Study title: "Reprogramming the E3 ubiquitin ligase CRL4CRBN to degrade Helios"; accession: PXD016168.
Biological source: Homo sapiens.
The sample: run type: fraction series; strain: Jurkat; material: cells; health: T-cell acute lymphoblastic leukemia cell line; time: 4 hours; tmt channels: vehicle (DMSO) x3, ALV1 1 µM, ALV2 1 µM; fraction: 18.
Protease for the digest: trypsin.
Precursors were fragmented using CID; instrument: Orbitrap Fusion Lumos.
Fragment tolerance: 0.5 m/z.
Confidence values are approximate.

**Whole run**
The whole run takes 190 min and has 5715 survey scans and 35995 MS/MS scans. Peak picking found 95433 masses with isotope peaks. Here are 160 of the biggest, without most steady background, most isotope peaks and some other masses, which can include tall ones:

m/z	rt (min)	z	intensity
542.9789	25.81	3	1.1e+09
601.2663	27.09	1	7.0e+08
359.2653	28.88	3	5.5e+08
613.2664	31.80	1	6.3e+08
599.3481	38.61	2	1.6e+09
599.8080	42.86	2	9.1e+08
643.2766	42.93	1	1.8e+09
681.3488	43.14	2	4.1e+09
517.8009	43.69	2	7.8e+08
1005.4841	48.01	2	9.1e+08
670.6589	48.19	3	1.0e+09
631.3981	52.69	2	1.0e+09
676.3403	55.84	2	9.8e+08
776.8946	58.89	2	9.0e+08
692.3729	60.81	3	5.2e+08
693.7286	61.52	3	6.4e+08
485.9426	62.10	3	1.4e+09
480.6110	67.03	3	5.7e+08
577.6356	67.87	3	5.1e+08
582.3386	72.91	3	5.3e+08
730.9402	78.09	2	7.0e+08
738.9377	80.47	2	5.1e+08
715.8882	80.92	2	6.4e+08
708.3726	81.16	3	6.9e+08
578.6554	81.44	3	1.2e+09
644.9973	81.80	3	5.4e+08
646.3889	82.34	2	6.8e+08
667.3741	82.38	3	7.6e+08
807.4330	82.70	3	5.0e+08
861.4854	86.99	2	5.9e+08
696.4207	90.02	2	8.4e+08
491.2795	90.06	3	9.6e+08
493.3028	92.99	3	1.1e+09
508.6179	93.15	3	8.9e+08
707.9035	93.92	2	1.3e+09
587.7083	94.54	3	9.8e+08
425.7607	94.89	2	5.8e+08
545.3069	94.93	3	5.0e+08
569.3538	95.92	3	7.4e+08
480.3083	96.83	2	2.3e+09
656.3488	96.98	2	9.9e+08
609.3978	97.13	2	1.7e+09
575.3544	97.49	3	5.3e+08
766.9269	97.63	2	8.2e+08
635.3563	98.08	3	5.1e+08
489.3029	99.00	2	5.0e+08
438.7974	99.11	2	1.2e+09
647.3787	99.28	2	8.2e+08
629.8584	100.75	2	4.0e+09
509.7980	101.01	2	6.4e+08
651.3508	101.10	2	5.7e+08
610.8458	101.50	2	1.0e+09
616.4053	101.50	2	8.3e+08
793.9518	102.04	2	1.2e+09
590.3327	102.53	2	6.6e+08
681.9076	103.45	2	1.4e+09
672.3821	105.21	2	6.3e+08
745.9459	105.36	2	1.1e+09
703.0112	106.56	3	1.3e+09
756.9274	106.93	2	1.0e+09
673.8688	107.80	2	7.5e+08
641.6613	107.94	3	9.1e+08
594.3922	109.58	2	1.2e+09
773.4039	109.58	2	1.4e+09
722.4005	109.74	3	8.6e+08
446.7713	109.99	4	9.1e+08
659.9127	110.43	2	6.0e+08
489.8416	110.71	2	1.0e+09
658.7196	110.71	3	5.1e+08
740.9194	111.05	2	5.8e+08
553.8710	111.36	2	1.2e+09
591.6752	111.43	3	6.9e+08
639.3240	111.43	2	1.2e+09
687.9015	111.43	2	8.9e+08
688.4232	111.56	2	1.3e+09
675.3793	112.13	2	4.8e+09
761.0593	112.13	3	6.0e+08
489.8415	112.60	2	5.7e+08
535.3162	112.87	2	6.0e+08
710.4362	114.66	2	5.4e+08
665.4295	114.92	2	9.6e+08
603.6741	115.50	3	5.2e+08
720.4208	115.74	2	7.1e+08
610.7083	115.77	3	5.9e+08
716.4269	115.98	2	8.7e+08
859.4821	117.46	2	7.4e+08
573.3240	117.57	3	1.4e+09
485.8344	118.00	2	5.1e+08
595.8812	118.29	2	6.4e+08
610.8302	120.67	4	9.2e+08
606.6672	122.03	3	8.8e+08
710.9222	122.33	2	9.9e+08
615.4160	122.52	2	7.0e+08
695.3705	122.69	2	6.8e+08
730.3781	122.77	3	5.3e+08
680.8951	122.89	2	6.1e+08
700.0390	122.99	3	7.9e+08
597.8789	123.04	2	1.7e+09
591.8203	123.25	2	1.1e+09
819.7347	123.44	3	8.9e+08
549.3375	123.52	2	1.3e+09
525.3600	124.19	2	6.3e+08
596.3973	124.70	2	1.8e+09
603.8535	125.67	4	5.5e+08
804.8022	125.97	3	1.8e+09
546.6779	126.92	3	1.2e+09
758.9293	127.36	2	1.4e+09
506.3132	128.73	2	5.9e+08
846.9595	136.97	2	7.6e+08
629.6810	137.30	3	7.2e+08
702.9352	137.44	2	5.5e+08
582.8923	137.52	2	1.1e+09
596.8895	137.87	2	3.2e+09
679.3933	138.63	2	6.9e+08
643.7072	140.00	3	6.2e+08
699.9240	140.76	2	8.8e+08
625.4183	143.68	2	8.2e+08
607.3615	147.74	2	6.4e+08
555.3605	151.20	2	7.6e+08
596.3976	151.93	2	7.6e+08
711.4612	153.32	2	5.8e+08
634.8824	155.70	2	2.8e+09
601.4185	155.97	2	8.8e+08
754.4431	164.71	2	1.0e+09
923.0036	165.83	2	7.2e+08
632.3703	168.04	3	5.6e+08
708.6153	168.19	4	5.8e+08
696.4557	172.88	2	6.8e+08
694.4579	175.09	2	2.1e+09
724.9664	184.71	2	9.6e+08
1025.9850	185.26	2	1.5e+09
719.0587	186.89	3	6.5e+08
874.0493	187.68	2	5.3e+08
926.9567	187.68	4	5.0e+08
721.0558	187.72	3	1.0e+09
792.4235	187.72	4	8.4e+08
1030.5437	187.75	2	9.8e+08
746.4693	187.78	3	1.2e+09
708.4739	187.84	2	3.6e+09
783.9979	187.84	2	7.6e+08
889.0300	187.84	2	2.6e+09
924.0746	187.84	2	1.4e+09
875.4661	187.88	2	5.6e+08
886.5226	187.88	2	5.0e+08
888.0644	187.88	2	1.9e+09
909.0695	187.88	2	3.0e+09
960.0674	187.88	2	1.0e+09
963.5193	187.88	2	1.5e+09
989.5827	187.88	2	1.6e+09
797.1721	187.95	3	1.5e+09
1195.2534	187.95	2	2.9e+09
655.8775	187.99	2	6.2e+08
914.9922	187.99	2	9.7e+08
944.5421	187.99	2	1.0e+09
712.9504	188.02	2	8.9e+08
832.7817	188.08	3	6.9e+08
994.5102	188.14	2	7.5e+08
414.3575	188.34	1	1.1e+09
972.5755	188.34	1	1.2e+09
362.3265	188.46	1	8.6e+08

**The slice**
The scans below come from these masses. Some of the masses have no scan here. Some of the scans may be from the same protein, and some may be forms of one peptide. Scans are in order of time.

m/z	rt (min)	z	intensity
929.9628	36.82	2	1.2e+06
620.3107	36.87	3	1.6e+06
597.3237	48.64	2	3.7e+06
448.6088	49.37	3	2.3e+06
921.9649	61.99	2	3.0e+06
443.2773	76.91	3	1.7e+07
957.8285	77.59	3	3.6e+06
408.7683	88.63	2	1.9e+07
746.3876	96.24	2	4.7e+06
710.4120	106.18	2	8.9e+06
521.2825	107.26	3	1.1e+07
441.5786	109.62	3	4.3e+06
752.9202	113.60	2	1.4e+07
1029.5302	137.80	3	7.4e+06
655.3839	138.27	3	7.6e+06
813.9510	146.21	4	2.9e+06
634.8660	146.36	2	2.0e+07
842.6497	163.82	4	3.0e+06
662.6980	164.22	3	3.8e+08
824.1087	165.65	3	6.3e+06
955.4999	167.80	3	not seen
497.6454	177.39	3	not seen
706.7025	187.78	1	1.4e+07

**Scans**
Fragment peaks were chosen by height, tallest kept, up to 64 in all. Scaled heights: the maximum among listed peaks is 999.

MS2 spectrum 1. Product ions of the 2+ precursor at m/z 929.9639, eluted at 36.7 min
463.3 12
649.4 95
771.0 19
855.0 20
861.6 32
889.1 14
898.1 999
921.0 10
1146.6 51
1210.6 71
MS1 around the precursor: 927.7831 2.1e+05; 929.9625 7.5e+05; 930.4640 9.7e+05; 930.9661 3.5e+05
Interpreted peaks: 463.3 [y(2)+ +SK(+229.16)], 649.4 [y(4)+ +GE], 861.6 [y(6)+ +PD], 1210.6 [b(10)+]
Assignment: (+42.01)-M(+15.99)EQANPLRPDGESK(+229.16) (prob. 0.90)
Protein: Centromere protein O (CENPO, Q9BU64)

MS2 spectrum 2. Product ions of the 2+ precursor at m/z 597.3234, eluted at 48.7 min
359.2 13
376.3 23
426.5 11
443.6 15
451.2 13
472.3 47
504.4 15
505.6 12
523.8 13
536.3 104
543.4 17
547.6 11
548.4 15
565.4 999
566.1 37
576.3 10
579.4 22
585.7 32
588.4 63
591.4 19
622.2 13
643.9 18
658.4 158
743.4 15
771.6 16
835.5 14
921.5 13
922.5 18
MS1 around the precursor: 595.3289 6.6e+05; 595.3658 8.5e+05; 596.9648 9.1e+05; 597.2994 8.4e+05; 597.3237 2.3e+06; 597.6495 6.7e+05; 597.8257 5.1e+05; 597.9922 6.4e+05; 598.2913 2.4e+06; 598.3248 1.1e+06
Interpreted peaks: 536.3 [y(4)+], 472.3 [b(2)+ +(+229.16)-EL], 658.4 [b(4)+ +AD], 588.4 [prec-H2O++]
Assignment: (+229.16)-ELADLM(+15.99)TR (prob. 0.99)
Protein: Tyrosine-protein kinase JAK1 (JAK1, P23458)

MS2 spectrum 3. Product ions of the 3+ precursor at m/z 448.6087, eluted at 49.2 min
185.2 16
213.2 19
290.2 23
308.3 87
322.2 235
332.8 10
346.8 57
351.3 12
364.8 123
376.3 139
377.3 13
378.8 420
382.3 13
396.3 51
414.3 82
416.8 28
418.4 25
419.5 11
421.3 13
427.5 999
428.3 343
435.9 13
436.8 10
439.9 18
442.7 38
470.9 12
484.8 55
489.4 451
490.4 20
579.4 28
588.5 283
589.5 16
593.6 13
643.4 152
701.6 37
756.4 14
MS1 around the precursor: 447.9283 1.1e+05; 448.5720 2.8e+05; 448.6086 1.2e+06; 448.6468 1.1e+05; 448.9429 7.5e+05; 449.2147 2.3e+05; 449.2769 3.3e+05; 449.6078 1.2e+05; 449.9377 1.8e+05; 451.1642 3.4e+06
Interpreted peaks: 376.3 [y(1)+ +K(+229.16)], 489.4 [y(2)+ +L], 588.5 [y(3)+ +V], 701.6 [y(4)+ +L], 643.4 [b(3)+ +(+229.16)-M(+15.99)EH], 322.2 [b(3)++], 756.4 [b(4)+ +L], 378.8 [b(4)++], 442.7 [prec-H2O+++], 490.4 [y(2)+ iso1], 589.5 [y(3)+ iso1]
Assignment: (+229.16)-M(+15.99)EHLVLK(+229.16) (prob. 0.99)
Protein: Cyclin-A2 (CCNA2, P20248)

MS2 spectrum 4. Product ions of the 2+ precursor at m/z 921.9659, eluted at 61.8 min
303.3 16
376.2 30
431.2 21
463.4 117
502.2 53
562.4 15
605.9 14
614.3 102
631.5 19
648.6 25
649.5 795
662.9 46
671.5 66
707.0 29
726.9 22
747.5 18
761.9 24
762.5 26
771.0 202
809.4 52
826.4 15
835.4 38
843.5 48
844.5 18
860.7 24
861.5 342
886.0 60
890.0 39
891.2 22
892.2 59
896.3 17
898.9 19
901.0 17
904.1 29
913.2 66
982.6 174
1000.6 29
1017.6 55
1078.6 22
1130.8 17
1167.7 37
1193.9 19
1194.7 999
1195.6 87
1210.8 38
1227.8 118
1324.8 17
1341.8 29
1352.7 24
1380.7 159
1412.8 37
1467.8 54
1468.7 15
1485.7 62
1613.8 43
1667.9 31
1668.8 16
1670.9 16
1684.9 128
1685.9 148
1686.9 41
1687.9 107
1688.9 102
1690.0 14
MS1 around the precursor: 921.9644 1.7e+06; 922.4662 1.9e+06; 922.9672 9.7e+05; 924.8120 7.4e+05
Relative to scan 1, this peptide measures about 16.00 Da lighter. Shared peaks include scan 1's y(2)+, y(4)+ and y(6)+. Moved by the same mass: scan 1's b(10)+ to 1194.7.
Interpreted peaks: 376.2 [y(1)+ +K(+229.16)], 463.4 [y(2)+ +S], 649.5 [y(4)+ +GE], 861.5 [y(6)+ +PD], 1017.6 [y(7)+ +R], 1227.8 [y(9)+ +PL], 614.3 [y(9)++], 1341.8 [y(10)+ +N], 671.5 [y(10)++], 1412.8 [y(11)+ +A], 707.0 [y(11)++], 771.0 [y(12)++ +Q], 835.4 [y(13)++ +E], 431.2 [b(3)+ +(+42.01)-MEQ], 502.2 [b(4)+ +A], 826.4 [b(7)+ +NPL], 982.6 [b(8)+ +R], 1194.7 [b(10)+ +PD], 1380.7 [b(12)+ +GE], 1467.8 [b(13)+ +S], 631.5 [y(4)-H2O+], 843.5 [y(6)-H2O+], 1000.6 [y(7)-NH3+], 1210.8 [y(9)-NH3+], 809.4 [b(7)-NH3+], 1352.7 [a(12)+], 913.2 [prec-H2O++], 1195.6 [b(10)+ iso1], 1468.7 [b(13)+ iso1]
Assignment: (+42.01)-MEQANPLRPDGESK(+229.16) (prob. 0.99)
Protein: Centromere protein O (CENPO, Q9BU64)

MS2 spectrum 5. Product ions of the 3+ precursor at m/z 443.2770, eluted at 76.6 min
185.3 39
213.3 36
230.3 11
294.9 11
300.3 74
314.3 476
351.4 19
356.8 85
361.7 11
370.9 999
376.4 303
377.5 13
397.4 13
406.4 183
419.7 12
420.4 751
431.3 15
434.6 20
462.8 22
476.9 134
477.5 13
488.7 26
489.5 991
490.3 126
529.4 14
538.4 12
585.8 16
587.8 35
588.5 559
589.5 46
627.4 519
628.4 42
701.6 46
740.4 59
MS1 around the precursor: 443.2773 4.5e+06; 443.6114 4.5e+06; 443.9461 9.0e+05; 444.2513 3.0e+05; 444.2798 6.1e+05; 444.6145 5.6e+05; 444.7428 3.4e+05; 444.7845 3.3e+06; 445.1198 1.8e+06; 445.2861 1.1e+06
Compared with scan 3, the neutral mass is about 16.00 Da lighter. Recurring here: scan 3's y(1)+, y(2)+, y(3)+ and y(4)+. Shifted by that mass, divided by the ion's charge: scan 3's b(3)+ to 627.4, b(3)++ to 314.3, b(4)+ to 740.4, b(4)++ to 370.9.
Interpreted peaks: 376.4 [y(1)+ +K(+229.16)], 489.5 [y(2)+ +L], 588.5 [y(3)+ +V], 701.6 [y(4)+ +L], 627.4 [b(3)+ +(+229.16)-MEH], 314.3 [b(3)++], 740.4 [b(4)+ +L], 370.9 [b(4)++], 476.9 [b(6)++ +VL], 377.5 [y(1)+ iso1], 589.5 [y(3)+ iso1], 628.4 [b(3)+ iso1]
Assignment: (+229.16)-MEHLVLK(+229.16) (prob. 0.99)
Protein: Cyclin-A2 (CCNA2, P20248)

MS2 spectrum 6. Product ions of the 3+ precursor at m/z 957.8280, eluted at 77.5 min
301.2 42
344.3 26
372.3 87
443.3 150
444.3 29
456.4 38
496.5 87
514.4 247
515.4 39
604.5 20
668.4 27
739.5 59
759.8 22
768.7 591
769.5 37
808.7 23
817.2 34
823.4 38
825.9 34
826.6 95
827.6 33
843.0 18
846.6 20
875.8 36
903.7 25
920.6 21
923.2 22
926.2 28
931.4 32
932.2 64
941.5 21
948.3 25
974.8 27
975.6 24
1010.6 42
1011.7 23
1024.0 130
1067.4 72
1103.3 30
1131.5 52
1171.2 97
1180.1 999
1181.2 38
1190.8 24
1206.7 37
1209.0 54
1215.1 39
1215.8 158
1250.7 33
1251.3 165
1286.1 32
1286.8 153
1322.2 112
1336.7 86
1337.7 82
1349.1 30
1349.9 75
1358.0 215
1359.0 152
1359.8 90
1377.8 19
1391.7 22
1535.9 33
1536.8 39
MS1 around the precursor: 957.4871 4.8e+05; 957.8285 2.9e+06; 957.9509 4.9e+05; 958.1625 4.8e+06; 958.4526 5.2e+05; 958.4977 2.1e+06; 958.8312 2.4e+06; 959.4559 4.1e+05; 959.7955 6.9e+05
Interpreted peaks: 456.4 [y(4)+], 920.6 [y(9)+], 496.5 [y(10)++ +A], 1535.9 [y(15)+], 768.7 [y(15)++], 825.9 [y(16)++ +D], 1024.0 [y(21)++], 1215.1 [y(26)++], 1250.7 [y(27)++ +A], 1286.1 [y(28)++ +A], 301.2 [b(1)+ +(+229.16)-A], 372.3 [b(2)+ +A], 443.3 [b(3)+ +A], 514.4 [b(4)+ +A], 668.4 [b(6)+ +PG], 739.5 [b(7)+ +A], 826.6 [b(8)+ +S], 1010.6 [b(10)+ +PS], 1336.7 [b(14)+], 903.7 [y(9)-NH3+], 1190.8 [y(12)-NH3+], 344.3 [a(2)+], 444.3 [b(3)+ iso1], 515.4 [b(4)+ iso1], 827.6 [b(8)+ iso1], 1011.7 [b(10)+ iso1], 1337.7 [b(14)+ iso1]
Assignment: (+229.16)-AAAAPGASPSPGGDAAWSEAGPGPRPLAR (prob. 0.99)
Protein: DNA mismatch repair protein Msh6 (MSH6, P52701)

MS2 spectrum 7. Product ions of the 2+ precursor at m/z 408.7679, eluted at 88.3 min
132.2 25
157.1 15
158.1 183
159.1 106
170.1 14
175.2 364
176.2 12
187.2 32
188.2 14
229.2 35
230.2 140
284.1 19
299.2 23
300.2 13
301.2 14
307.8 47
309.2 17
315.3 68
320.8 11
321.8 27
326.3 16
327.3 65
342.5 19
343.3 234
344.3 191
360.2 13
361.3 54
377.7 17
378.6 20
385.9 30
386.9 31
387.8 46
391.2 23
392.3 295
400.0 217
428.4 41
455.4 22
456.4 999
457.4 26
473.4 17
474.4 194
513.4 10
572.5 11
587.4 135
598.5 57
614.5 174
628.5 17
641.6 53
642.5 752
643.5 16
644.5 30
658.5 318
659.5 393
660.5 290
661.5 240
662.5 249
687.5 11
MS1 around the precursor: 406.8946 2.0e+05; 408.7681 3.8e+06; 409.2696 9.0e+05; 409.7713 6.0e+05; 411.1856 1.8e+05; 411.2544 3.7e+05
Interpreted peaks: no assignments
Assignment: unknown

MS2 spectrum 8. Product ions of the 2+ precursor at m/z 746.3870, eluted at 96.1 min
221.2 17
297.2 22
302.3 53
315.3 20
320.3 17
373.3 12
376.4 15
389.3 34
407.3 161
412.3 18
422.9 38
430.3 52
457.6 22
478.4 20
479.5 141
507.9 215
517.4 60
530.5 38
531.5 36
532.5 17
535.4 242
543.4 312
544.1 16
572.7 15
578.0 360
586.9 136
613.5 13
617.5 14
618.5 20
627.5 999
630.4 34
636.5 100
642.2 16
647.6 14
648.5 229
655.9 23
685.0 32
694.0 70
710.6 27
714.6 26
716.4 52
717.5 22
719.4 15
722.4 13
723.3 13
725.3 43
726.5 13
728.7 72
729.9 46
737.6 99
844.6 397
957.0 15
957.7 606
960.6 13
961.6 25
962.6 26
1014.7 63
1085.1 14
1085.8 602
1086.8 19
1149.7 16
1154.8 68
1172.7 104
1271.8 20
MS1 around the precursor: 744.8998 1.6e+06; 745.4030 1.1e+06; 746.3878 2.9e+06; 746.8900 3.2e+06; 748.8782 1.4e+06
Interpreted peaks: 221.2 [y(2)+ +DS], 320.3 [y(3)+ +V], 407.3 [y(4)+ +S], 478.4 [y(5)+ +A], 535.4 [y(6)+ +G], 648.5 [y(7)+ +I], 457.6 [b(2)+ +(+229.16)-LN], 844.6 [b(5)+ +C(+57.02)QV], 957.7 [b(6)+ +I], 1014.7 [b(7)+ +G], 1085.8 [b(8)+ +A], 1172.7 [b(9)+ +S], 1271.8 [b(10)+ +V], 302.3 [y(3)-H2O+], 389.3 [y(4)-H2O+], 517.4 [y(6)-H2O+], 630.4 [y(7)-H2O+], 728.7 [b(4)-NH3+], 1154.8 [b(9)-H2O+], 315.3 [a(1)+], 737.6 [prec-H2O++], 1086.8 [b(8)+ iso1]
Assignment: (+229.16)-LNC(+57.02)QVIGASVDS (prob. 0.99)
Protein: Peroxiredoxin-1 (PRDX1, Q06830)

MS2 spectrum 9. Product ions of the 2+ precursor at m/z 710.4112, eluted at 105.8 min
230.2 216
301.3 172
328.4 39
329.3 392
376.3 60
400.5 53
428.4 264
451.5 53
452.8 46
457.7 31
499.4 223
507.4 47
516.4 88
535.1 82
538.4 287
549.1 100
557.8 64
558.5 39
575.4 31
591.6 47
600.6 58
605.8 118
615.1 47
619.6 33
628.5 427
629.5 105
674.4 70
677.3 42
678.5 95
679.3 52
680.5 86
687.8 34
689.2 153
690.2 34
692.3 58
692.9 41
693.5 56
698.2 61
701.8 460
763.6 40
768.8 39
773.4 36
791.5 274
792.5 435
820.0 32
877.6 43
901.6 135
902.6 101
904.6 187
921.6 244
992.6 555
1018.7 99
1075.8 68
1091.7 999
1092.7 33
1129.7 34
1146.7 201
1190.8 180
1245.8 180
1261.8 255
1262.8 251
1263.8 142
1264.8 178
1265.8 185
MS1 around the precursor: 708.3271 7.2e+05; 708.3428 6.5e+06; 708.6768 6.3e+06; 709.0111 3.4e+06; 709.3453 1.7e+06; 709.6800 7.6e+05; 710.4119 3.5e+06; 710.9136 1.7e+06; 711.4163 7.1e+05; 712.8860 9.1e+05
Interpreted peaks: 516.4 [y(5)+], 629.5 [y(6)+ +L], 792.5 [y(7)+ +Y], 921.6 [y(8)+ +E], 992.6 [y(9)+ +A], 1091.7 [y(10)+ +V], 329.3 [b(1)+ +(+229.16)-V], 428.4 [b(2)+ +V], 499.4 [b(3)+ +A], 628.5 [b(4)+ +E], 791.5 [b(5)+ +Y], 904.6 [b(6)+ +L], 1018.7 [b(7)+ +N], 1075.8 [b(8)+ +G], 1146.7 [b(9)+ +A], 1245.8 [b(10)+ +V], 773.4 [b(5)-H2O+], 1129.7 [b(9)-NH3+], 301.3 [a(1)+], 400.5 [a(2)+], 600.6 [a(4)+], 763.6 [a(5)+], 701.8 [prec-H2O++], 1092.7 [y(10)+ iso1]
Assignment: (+229.16)-VVAEYLNGAVR (prob. 0.99)
Protein: Large ribosomal subunit protein mL43 (MRPL43, Q8N983)

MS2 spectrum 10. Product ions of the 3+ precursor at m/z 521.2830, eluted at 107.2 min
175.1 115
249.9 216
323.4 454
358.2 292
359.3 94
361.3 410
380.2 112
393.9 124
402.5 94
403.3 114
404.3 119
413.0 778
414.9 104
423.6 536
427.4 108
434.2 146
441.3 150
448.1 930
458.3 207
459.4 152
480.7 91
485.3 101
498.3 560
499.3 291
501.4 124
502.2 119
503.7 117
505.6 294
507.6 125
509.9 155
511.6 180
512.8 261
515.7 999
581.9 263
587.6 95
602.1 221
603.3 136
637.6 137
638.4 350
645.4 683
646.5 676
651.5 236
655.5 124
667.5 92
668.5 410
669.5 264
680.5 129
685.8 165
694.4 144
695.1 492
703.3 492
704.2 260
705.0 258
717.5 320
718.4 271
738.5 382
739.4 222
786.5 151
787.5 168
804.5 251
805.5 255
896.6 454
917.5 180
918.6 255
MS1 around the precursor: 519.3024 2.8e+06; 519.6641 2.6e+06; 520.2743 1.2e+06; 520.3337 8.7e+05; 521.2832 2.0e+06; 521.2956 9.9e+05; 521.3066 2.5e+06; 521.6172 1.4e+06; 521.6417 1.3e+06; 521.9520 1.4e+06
Interpreted peaks: 175.1 [y(1)+ +R], 361.3 [y(3)+ +SV], 498.3 [y(4)+ +H], 249.9 [y(4)++], 645.4 [y(5)+ +F], 323.4 [y(5)++], 423.6 [y(7)++ +SI], 480.7 [y(8)++ +D], 358.2 [b(1)+ +(+229.16)-Q], 717.5 [b(4)+ +PFD], 804.5 [b(5)+ +S], 917.5 [b(6)+ +I], 694.4 [b(10)++], 786.5 [b(5)-H2O+], 393.9 [b(5)-H2O++], 427.4 [a(2)+], 515.7 [prec-H2O+++], 359.3 [b(1)+ iso1]
Assignment: (+229.16)-QPFDSIFHSVR (prob. 0.99)
Protein: E3 ubiquitin-protein ligase Topors (TOPORS, Q9NS56)

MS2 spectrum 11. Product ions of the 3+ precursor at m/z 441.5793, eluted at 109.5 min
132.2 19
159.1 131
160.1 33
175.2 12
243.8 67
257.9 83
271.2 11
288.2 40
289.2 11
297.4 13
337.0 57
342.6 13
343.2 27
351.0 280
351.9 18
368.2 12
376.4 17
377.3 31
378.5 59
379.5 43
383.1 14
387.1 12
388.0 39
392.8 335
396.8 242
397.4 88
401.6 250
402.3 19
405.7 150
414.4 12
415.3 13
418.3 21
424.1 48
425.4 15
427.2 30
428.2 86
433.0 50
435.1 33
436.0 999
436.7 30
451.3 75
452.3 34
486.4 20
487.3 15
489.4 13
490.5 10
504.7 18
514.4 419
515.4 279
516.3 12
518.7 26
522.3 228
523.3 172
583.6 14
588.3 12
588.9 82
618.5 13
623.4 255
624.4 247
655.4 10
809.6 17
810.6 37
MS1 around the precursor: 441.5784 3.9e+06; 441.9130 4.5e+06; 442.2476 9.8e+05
Interpreted peaks: 288.2 [y(2)+ +LR], 451.3 [y(3)+ +Y], 522.3 [y(4)+ +A], 623.4 [y(5)+ +T], 405.7 [y(6)++ +W], 377.3 [b(1)+ +(+229.16)-F], 514.4 [b(2)+ +H], 257.9 [b(2)++], 351.0 [b(3)++ +W], 401.6 [b(4)++ +T], 486.4 [a(2)+], 436.0 [prec-H2O+++], 159.1 [imm. W]
Assignment: (+229.16)-FHWTAYLR (prob. 0.99)
Protein: Ubiquitin carboxyl-terminal hydrolase 3 (USP3, Q9Y6I4)

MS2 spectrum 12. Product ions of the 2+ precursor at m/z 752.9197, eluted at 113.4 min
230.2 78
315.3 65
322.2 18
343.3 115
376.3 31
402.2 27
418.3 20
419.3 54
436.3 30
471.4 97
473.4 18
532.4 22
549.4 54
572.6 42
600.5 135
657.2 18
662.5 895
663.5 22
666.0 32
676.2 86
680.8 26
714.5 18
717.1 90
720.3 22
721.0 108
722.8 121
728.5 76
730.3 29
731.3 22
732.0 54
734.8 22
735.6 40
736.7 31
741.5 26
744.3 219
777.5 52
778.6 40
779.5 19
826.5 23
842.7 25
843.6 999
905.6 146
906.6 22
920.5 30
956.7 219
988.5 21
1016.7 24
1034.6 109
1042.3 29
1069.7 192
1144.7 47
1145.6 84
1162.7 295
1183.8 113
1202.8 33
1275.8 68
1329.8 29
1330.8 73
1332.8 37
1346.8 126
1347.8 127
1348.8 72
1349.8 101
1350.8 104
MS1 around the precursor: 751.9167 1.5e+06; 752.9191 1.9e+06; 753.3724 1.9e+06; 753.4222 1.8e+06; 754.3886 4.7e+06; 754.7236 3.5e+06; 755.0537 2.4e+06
Interpreted peaks: 322.2 [y(2)+ +FR], 436.3 [y(3)+ +N], 549.4 [y(4)+ +I], 662.5 [y(5)+ +I], 777.5 [y(6)+ +D], 905.6 [y(7)+ +Q], 1034.6 [y(8)+ +E], 1162.7 [y(9)+ +Q], 343.3 [b(1)+ +(+229.16)-I], 471.4 [b(2)+ +Q], 600.5 [b(3)+ +E], 728.5 [b(4)+ +Q], 843.6 [b(5)+ +D], 956.7 [b(6)+ +I], 1069.7 [b(7)+ +I], 1183.8 [b(8)+ +N], 1330.8 [b(9)+ +F], 418.3 [y(3)-H2O+], 419.3 [y(3)-NH3+], 532.4 [y(4)-NH3+], 1016.7 [y(8)-H2O+], 1144.7 [y(9)-H2O+], 1145.6 [y(9)-NH3+], 826.5 [b(5)-NH3+], 315.3 [a(1)+], 572.6 [a(3)+], 744.3 [prec-H2O++], 663.5 [y(5)+ iso1], 906.6 [y(7)+ iso1]
Assignment: (+229.16)-IQEQDIINFR (prob. 0.99)
Protein: E3 ubiquitin-protein ligase Topors (TOPORS, Q9NS56)

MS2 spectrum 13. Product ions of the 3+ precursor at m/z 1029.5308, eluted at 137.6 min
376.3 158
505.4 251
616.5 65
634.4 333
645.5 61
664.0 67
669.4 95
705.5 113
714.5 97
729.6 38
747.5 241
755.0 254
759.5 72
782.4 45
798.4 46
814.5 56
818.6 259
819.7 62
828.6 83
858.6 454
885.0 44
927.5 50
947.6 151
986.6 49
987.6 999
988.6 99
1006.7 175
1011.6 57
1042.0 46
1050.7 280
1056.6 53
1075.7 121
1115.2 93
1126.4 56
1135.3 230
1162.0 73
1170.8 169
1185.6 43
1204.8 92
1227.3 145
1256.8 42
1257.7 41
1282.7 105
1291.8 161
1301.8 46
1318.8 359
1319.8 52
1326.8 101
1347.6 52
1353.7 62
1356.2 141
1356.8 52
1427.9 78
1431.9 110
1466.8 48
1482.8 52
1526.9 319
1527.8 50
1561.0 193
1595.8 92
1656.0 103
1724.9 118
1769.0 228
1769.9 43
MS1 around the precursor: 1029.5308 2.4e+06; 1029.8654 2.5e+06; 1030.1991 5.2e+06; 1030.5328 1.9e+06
Interpreted peaks: 376.3 [y(1)+ +K(+229.16)], 505.4 [y(2)+ +E], 634.4 [y(3)+ +E], 747.5 [y(4)+ +L], 818.6 [y(5)+ +A], 947.6 [y(6)+ +E], 1075.7 [y(7)+ +Q], 1204.8 [y(8)+ +E], 1318.8 [y(9)+ +N], 1431.9 [y(10)+ +I], 1561.0 [y(11)+ +E], 1050.7 [y(16)++], 1115.2 [y(17)++ +E], 645.5 [b(4)+], 759.5 [b(5)+ +N], 858.6 [b(6)+ +V], 987.6 [b(7)+ +E], 1326.8 [b(10)+ +PNQ], 664.0 [b(10)++], 1427.9 [b(11)+ +T], 714.5 [b(11)++], 1526.9 [b(12)+ +V], 1656.0 [b(13)+ +E], 828.6 [b(13)++], 1769.0 [b(14)+ +I], 885.0 [b(14)++], 1006.7 [b(16)++ +NE], 1135.3 [b(18)++ +QE], 1227.3 [b(20)++ +AL], 1291.8 [b(21)++ +E], 1356.2 [b(22)++ +E], 616.5 [y(3)-H2O+], 729.6 [y(4)-H2O+], 1301.8 [y(9)-NH3+], 705.5 [b(11)-H2O++], 755.0 [b(12)-H2O++], 1282.7 [b(21)-H2O++], 1170.8 [b(19)++ or a(9)+], 988.6 [b(7)+ iso1], 1319.8 [y(9)+ iso1], 1527.8 [b(12)+ iso1], 1769.9 [b(14)+ iso1]
Assignment: (+229.16)-AC(+57.02)IANVEPNQTVEINEQEALEEK(+229.16) (prob. 0.99)
Protein: Centromere protein O (CENPO, Q9BU64)

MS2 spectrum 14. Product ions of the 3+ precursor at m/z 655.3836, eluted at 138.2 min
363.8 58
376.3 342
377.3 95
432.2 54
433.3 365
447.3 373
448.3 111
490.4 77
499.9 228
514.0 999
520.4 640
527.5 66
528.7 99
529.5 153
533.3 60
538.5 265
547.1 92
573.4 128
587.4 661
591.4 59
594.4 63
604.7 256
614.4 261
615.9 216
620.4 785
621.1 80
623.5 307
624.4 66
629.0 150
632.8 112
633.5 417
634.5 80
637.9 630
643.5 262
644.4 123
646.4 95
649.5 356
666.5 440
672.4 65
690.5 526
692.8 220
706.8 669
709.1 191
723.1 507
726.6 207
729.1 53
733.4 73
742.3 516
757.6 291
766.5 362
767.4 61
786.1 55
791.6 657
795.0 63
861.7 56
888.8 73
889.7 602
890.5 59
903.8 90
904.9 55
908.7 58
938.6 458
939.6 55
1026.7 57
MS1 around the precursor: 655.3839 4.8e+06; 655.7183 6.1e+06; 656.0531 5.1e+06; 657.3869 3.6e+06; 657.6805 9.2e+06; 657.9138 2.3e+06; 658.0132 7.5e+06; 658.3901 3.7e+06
Interpreted peaks: 376.3 [y(1)+ +K(+229.16)], 433.3 [y(2)+ +G], 520.4 [y(3)+ +S], 633.5 [y(4)+ +L], 690.5 [y(5)+ +G], 791.6 [y(6)+ +T], 938.6 [y(7)+ +F], 538.5 [y(8)++ +H], 527.5 [b(3)+ +(+229.16)-AIL], 726.6 [b(5)+ +QA], 889.7 [b(6)+ +Y], 1026.7 [b(7)+ +H], 514.0 [b(7)++], 587.4 [b(8)++ +F], 637.9 [b(9)++ +T], 666.5 [b(10)++ +G], 723.1 [b(11)++ +L], 766.5 [b(12)++ +S], 795.0 [b(13)++ +G], 529.5 [y(8)-H2O++], 646.4 [y(10)-H2O++], 629.0 [b(9)-H2O++], 757.6 [b(12)-H2O++], 786.1 [b(13)-H2O++], 861.7 [a(6)+], 649.5 [prec-H2O+++], 377.3 [y(1)+ iso1], 634.5 [y(4)+ iso1], 890.5 [b(6)+ iso1], 939.6 [y(7)+ iso1]
Assignment: (+229.16)-AILQAYHFTGLSGK(+229.16) (prob. 0.99)
Protein: Centromere protein O (CENPO, Q9BU64)

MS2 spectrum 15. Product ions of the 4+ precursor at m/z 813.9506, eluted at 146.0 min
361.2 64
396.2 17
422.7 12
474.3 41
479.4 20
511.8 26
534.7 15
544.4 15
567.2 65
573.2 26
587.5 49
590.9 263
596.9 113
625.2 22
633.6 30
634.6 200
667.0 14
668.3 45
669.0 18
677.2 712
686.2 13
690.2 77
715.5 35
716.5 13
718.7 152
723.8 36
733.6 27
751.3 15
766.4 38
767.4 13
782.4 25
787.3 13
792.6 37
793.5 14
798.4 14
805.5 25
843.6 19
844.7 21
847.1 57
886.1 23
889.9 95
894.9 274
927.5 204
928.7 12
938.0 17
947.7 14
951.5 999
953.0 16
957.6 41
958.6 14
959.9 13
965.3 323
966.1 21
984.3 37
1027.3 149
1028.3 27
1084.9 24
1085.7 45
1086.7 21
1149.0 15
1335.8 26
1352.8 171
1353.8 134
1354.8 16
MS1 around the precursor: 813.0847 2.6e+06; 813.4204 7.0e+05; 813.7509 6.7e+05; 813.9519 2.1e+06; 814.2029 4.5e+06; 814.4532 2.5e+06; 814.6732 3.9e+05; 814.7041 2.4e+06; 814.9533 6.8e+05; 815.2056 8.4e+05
Interpreted peaks: 361.2 [y(3)+ +GER], 474.3 [y(4)+ +L], 587.5 [y(5)+ +L], 715.5 [y(6)+ +Q], 957.6 [y(8)+ +NQ], 1085.7 [y(9)+ +Q], 1352.8 [y(12)+ +PGL], 677.2 [y(12)++], 733.6 [y(13)++ +I], 844.7 [b(6)+], 633.6 [b(11)++], 690.2 [b(12)++ +L], 718.7 [b(13)++ +G], 894.9 [b(17)++], 596.9 [b(17)+++], 634.6 [b(18)+++ +I], 1084.9 [b(21)++ +PGL], 889.9 [b(25)+++], 927.5 [b(26)+++ +L], 965.3 [b(27)+++ +L], 1027.3 [b(29)+++ +GE], 1335.8 [y(12)-NH3+], 590.9 [b(17)-H2O+++ or y(10)-H2O++], 951.5 [y(28)+++ or b(18)++], 716.5 [y(6)+ iso1], 958.6 [y(8)+ iso1], 1086.7 [y(9)+ iso1], 1353.8 [y(12)+ iso1]
Assignment: (+229.16)-ATHHPAPGPGLLGPPSAIPGLQNQQLLGER (prob. 0.99)
Protein: Voltage-dependent L-type calcium channel subunit beta-3 (CACNB3, P54284)

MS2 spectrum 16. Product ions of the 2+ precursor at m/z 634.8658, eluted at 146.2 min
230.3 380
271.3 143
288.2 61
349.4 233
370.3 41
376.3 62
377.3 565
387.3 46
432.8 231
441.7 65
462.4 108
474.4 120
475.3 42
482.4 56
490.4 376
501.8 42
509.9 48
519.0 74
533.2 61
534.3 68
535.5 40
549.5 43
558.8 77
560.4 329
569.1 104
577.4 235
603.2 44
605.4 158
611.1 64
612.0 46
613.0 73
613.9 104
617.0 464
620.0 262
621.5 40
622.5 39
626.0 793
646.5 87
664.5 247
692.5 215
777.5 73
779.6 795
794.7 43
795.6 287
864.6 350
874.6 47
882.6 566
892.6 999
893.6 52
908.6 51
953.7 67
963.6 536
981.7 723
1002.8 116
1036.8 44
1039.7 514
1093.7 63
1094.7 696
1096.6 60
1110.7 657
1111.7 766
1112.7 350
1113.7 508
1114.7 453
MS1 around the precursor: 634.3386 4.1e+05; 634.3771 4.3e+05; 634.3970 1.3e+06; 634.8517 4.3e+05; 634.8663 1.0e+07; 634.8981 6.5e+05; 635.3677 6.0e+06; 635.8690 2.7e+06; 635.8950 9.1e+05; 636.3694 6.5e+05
Interpreted peaks: 288.2 [y(2)+ +LR], 387.3 [y(3)+ +V], 474.4 [y(4)+ +S], 605.4 [y(5)+ +M], 692.5 [y(6)+ +S], 779.6 [y(7)+ +S], 892.6 [y(8)+ +L], 377.3 [b(1)+ +(+229.16)-F], 490.4 [b(2)+ +L], 577.4 [b(3)+ +S], 664.5 [b(4)+ +S], 795.6 [b(5)+ +M], 882.6 [b(6)+ +S], 981.7 [b(7)+ +V], 1094.7 [b(8)+ +L], 271.3 [y(2)-NH3+], 370.3 [y(3)-NH3+], 874.6 [y(8)-H2O+], 646.5 [b(4)-H2O+], 777.5 [b(5)-H2O+], 963.6 [b(7)-H2O+], 349.4 [a(1)+], 462.4 [a(2)+], 549.5 [a(3)+], 953.7 [a(7)+], 626.0 [prec-H2O++], 475.3 [y(4)+ iso1], 893.6 [y(8)+ iso1]
Assignment: (+229.16)-FLSSMSVLR (prob. 0.99)
Protein: Cyclin-A2 (CCNA2, P20248)

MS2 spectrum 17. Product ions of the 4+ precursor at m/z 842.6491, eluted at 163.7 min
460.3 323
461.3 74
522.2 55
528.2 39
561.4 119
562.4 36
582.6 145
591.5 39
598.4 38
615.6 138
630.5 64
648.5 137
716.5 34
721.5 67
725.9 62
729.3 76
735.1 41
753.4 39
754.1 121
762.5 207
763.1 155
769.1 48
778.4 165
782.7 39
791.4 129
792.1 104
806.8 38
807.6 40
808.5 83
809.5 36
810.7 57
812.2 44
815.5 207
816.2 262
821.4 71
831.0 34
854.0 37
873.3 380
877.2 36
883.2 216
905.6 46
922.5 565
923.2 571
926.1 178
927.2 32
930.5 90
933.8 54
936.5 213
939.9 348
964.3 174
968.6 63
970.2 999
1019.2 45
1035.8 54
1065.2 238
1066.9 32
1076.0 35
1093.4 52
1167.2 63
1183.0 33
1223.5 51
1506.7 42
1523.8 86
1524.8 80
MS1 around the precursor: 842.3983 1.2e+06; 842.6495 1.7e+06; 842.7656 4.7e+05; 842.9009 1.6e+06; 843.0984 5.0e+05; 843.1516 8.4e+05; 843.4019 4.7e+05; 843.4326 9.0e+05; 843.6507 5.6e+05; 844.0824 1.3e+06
Interpreted peaks: 460.3 [y(4)+], 561.4 [y(5)+ +T], 721.5 [y(6)+ +C(+57.02)], 808.5 [y(7)+ +S], 922.5 [y(8)+ +N], 1523.8 [y(13)+], 762.5 [y(13)++], 812.2 [y(14)++ +V], 598.4 [b(3)+ +(+229.16)-RPD], 735.1 [b(11)++], 873.3 [b(13)++ +LY], 582.6 [b(13)+++], 615.6 [b(14)+++ +V], 1093.4 [b(17)++ +PED], 778.4 [b(18)+++ +F], 1223.5 [b(19)++ +L], 816.2 [b(19)+++], 883.2 [b(21)+++ +NS], 936.5 [b(22)+++ +C(+57.02)], 970.2 [b(23)+++ +T], 1065.2 [b(26)+++ +PGM], 815.5 [b(5)-NH3+], 791.4 [b(12)++ or y(7)-NH3+], 930.5 [b(6)-NH3+ or b(22)-H2O+++], 461.3 [y(4)+ iso1], 562.4 [y(5)+ iso1], 809.5 [y(7)+ iso1], 1524.8 [y(13)+ iso1]
Assignment: (+229.16)-RPDHPDFDASTLYVPEDFLNSC(+57.02)TPGMR picked at isotope +1 (prob. 0.98)
Protein: DNA mismatch repair protein Msh6 (MSH6, P52701)

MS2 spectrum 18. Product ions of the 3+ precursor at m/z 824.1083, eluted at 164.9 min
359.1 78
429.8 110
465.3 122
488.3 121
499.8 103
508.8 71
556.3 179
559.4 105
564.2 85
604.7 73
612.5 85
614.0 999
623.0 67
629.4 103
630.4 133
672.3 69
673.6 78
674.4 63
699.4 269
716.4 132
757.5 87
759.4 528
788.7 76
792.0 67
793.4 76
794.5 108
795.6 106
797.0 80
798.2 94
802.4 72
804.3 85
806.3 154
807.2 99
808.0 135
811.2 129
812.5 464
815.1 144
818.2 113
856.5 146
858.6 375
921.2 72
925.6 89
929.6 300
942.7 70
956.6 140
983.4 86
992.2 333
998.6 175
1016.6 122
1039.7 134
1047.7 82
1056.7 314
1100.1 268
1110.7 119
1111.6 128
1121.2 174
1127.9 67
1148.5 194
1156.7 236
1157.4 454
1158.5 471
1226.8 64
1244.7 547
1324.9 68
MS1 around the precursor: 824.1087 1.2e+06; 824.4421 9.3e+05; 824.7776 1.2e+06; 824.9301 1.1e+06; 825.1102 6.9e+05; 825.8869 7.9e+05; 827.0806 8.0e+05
Interpreted peaks: 629.4 [y(6)+], 716.4 [y(7)+ +S], 942.7 [y(9)+ +II], 1056.7 [y(10)+ +N], 1127.9 [y(11)+ +A], 1226.8 [y(12)+ +V], 614.0 [y(12)++], 856.5 [y(17)++], 921.2 [y(18)++ +E], 956.6 [y(19)++ +A], 992.2 [y(20)++ +A], 488.3 [b(2)+ +(+229.16)-EE], 559.4 [b(3)+ +A], 630.4 [b(4)+ +A], 759.4 [b(5)+ +E], 858.6 [b(6)+ +V], 929.6 [b(7)+ +A], 1016.6 [b(8)+ +S], 1244.7 [b(10)+ +LD], 623.0 [b(10)++], 672.3 [b(11)++ +V], 1100.1 [b(20)++], 925.6 [y(9)-NH3+], 1039.7 [y(10)-NH3+], 1110.7 [y(11)-NH3+], 1324.9 [y(13)-NH3+], 798.2 [y(16)-H2O++], 1047.7 [y(21)-H2O++], 998.6 [b(8)-H2O+], 1111.6 [b(9)-H2O+], 812.5 [b(14)-H2O++ or y(8)-NH3+], 818.2 [prec-H2O+++]
Assignment: (+229.16)-EEAAEVASLDVANIISGSGRPR (prob. 0.99)
Protein: HIRA-interacting protein 3 (HIRIP3, Q9BW71)

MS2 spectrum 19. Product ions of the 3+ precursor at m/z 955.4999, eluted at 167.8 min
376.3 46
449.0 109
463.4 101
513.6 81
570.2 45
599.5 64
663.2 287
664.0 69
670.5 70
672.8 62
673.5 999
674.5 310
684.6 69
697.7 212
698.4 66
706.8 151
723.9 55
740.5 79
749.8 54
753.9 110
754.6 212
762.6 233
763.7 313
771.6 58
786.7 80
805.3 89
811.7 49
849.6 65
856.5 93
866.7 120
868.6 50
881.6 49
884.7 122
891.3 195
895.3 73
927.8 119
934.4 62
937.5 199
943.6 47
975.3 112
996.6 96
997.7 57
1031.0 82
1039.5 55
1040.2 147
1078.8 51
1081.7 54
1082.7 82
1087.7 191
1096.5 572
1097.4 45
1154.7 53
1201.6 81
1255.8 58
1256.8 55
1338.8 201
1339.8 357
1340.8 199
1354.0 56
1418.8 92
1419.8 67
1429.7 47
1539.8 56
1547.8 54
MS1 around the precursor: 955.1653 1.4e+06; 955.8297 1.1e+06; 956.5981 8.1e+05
Interpreted peaks: 376.3 [y(1)+ +K(+229.16)], 463.4 [y(2)+ +S], 673.5 [y(4)+ +PI], 786.7 [y(5)+ +I], 723.9 [y(10)++], 805.3 [y(11)++ +Y], 599.5 [b(4)+], 762.6 [b(5)+ +Y], 849.6 [b(6)+ +S], 996.6 [b(7)+ +F], 1154.7 [b(9)+ +GT], 1255.8 [b(10)+ +T], 1418.8 [b(11)+ +Y], 1040.2 [b(16)++], 1096.5 [b(17)++ +I], 1201.6 [b(19)++ +PI], 1031.0 [b(16)-H2O++], 1087.7 [b(17)-H2O++], 674.5 [y(4)+ iso1], 997.7 [b(7)+ iso1], 1256.8 [b(10)+ iso1], 1419.8 [b(11)+ iso1]
Assignment: (+229.16)-LNAAYSFGTTYQQN(+0.98)C(+57.02)EIPISK(+229.16) (prob. 0.40); alternatively (+229.16)-LNAAYSFGTTYQQNC(+57.02)EIPISK(+229.16) picked at isotope +1 (prob. 0.25); alternatively (+229.16)-LNAAYSFGTTYQ(+0.98)QNC(+57.02)EIPISK(+229.16) (prob. 0.15); alternatively (+229.16)-LNAAYSFGTTYQQ(+0.98)NC(+57.02)EIPISK(+229.16) (prob. 0.10)
Protein: Meckelin (TMEM67, Q5HYA8)

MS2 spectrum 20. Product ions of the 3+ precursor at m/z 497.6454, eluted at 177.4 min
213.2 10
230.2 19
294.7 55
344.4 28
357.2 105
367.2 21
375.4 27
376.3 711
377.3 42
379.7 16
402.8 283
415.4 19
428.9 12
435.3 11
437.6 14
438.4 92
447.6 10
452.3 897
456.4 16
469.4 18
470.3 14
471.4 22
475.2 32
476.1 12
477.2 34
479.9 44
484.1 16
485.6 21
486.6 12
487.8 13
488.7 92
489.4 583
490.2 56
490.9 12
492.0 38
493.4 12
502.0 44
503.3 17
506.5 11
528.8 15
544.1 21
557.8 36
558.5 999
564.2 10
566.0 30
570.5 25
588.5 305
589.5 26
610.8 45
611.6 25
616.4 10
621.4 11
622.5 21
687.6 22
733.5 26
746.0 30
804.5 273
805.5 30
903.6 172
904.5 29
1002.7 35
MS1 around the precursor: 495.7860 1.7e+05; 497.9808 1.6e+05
Interpreted peaks: 376.3 [y(1)+ +K(+229.16)], 489.4 [y(2)+ +L], 588.5 [y(3)+ +V], 687.6 [y(4)+ +V], 344.4 [y(4)++], 566.0 [y(8)++], 733.5 [b(4)+], 367.2 [b(4)++], 804.5 [b(5)+ +A], 402.8 [b(5)++], 903.6 [b(6)+ +V], 452.3 [b(6)++], 1002.7 [b(7)+ +V], 502.0 [b(7)++], 558.5 [b(8)++ +L], 471.4 [y(2)-H2O+], 570.5 [y(3)-H2O+], 377.3 [y(1)+ iso1], 589.5 [y(3)+ iso1], 805.5 [b(5)+ iso1], 904.5 [b(6)+ iso1]
Assignment: (+229.16)-MVLC(+57.02)AVVLK(+229.16) (prob. 0.99)
Protein: 3'-5' RNA helicase YTHDC2 (YTHDC2, Q9H6S0)

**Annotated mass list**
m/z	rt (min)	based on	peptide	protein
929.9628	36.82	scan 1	(+42.01)-M(+15.99)EQANPLRPDGESK(+229.16)	CENPO
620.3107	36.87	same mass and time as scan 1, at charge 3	(+42.01)-M(+15.99)EQANPLRPDGESK(+229.16)	CENPO
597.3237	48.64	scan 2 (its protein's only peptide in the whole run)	(+229.16)-ELADLM(+15.99)TR	JAK1 (rests on one peptide)
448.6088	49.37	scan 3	(+229.16)-M(+15.99)EHLVLK(+229.16)	CCNA2
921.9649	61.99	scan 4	(+42.01)-MEQANPLRPDGESK(+229.16)	CENPO
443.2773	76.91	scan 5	(+229.16)-MEHLVLK(+229.16)	CCNA2
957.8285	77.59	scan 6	(+229.16)-AAAAPGASPSPGGDAAWSEAGPGPRPLAR	MSH6
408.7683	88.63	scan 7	unknown	-
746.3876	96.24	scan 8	(+229.16)-LNC(+57.02)QVIGASVDS	PRDX1
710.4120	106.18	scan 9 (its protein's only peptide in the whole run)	(+229.16)-VVAEYLNGAVR	MRPL43 (rests on one peptide)
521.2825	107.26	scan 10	(+229.16)-QPFDSIFHSVR	TOPORS
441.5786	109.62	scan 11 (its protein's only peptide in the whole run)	(+229.16)-FHWTAYLR	USP3 (rests on one peptide)
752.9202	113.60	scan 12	(+229.16)-IQEQDIINFR	TOPORS
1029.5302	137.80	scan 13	(+229.16)-AC(+57.02)IANVEPNQTVEINEQEALEEK(+229.16)	CENPO
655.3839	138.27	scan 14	(+229.16)-AILQAYHFTGLSGK(+229.16)	CENPO
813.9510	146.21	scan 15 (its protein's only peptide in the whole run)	(+229.16)-ATHHPAPGPGLLGPPSAIPGLQNQQLLGER	CACNB3 (rests on one peptide)
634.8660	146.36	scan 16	(+229.16)-FLSSMSVLR	CCNA2
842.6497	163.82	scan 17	(+229.16)-RPDHPDFDASTLYVPEDFLNSC(+57.02)TPGMR picked at isotope +1	MSH6
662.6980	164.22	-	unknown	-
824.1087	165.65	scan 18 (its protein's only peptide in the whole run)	(+229.16)-EEAAEVASLDVANIISGSGRPR	HIRIP3 (rests on one peptide)
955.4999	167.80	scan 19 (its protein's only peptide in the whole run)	(+229.16)-LNAAYSFGTTYQQN(+0.98)C(+57.02)EIPISK(+229.16) (uncertain)	TMEM67 (rests on one peptide)
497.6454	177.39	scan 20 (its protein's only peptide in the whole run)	(+229.16)-MVLC(+57.02)AVVLK(+229.16)	YTHDC2 (rests on one peptide)
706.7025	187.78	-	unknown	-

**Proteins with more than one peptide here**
- Scans 1, 4, 13 and 14: 3 peptides of Centromere protein O (CENPO, Q9BU64). These scans cover residues 1-14, 75-97 and 103-116 of its 300 residues.
- Scans 3, 5 and 16: 2 peptides of Cyclin-A2 (CCNA2, P20248). These scans cover residues 242-250 and 294-300 of its 432 residues.
- Scans 6 and 17: 2 peptides of DNA mismatch repair protein Msh6 (MSH6, P52701). These scans cover residues 34-62 and 385-411 of its 1360 residues.
- Scans 10 and 12: 2 peptides of E3 ubiquitin-protein ligase Topors (TOPORS, Q9NS56). These scans cover residues 143-153 and 250-259 of its 1045 residues.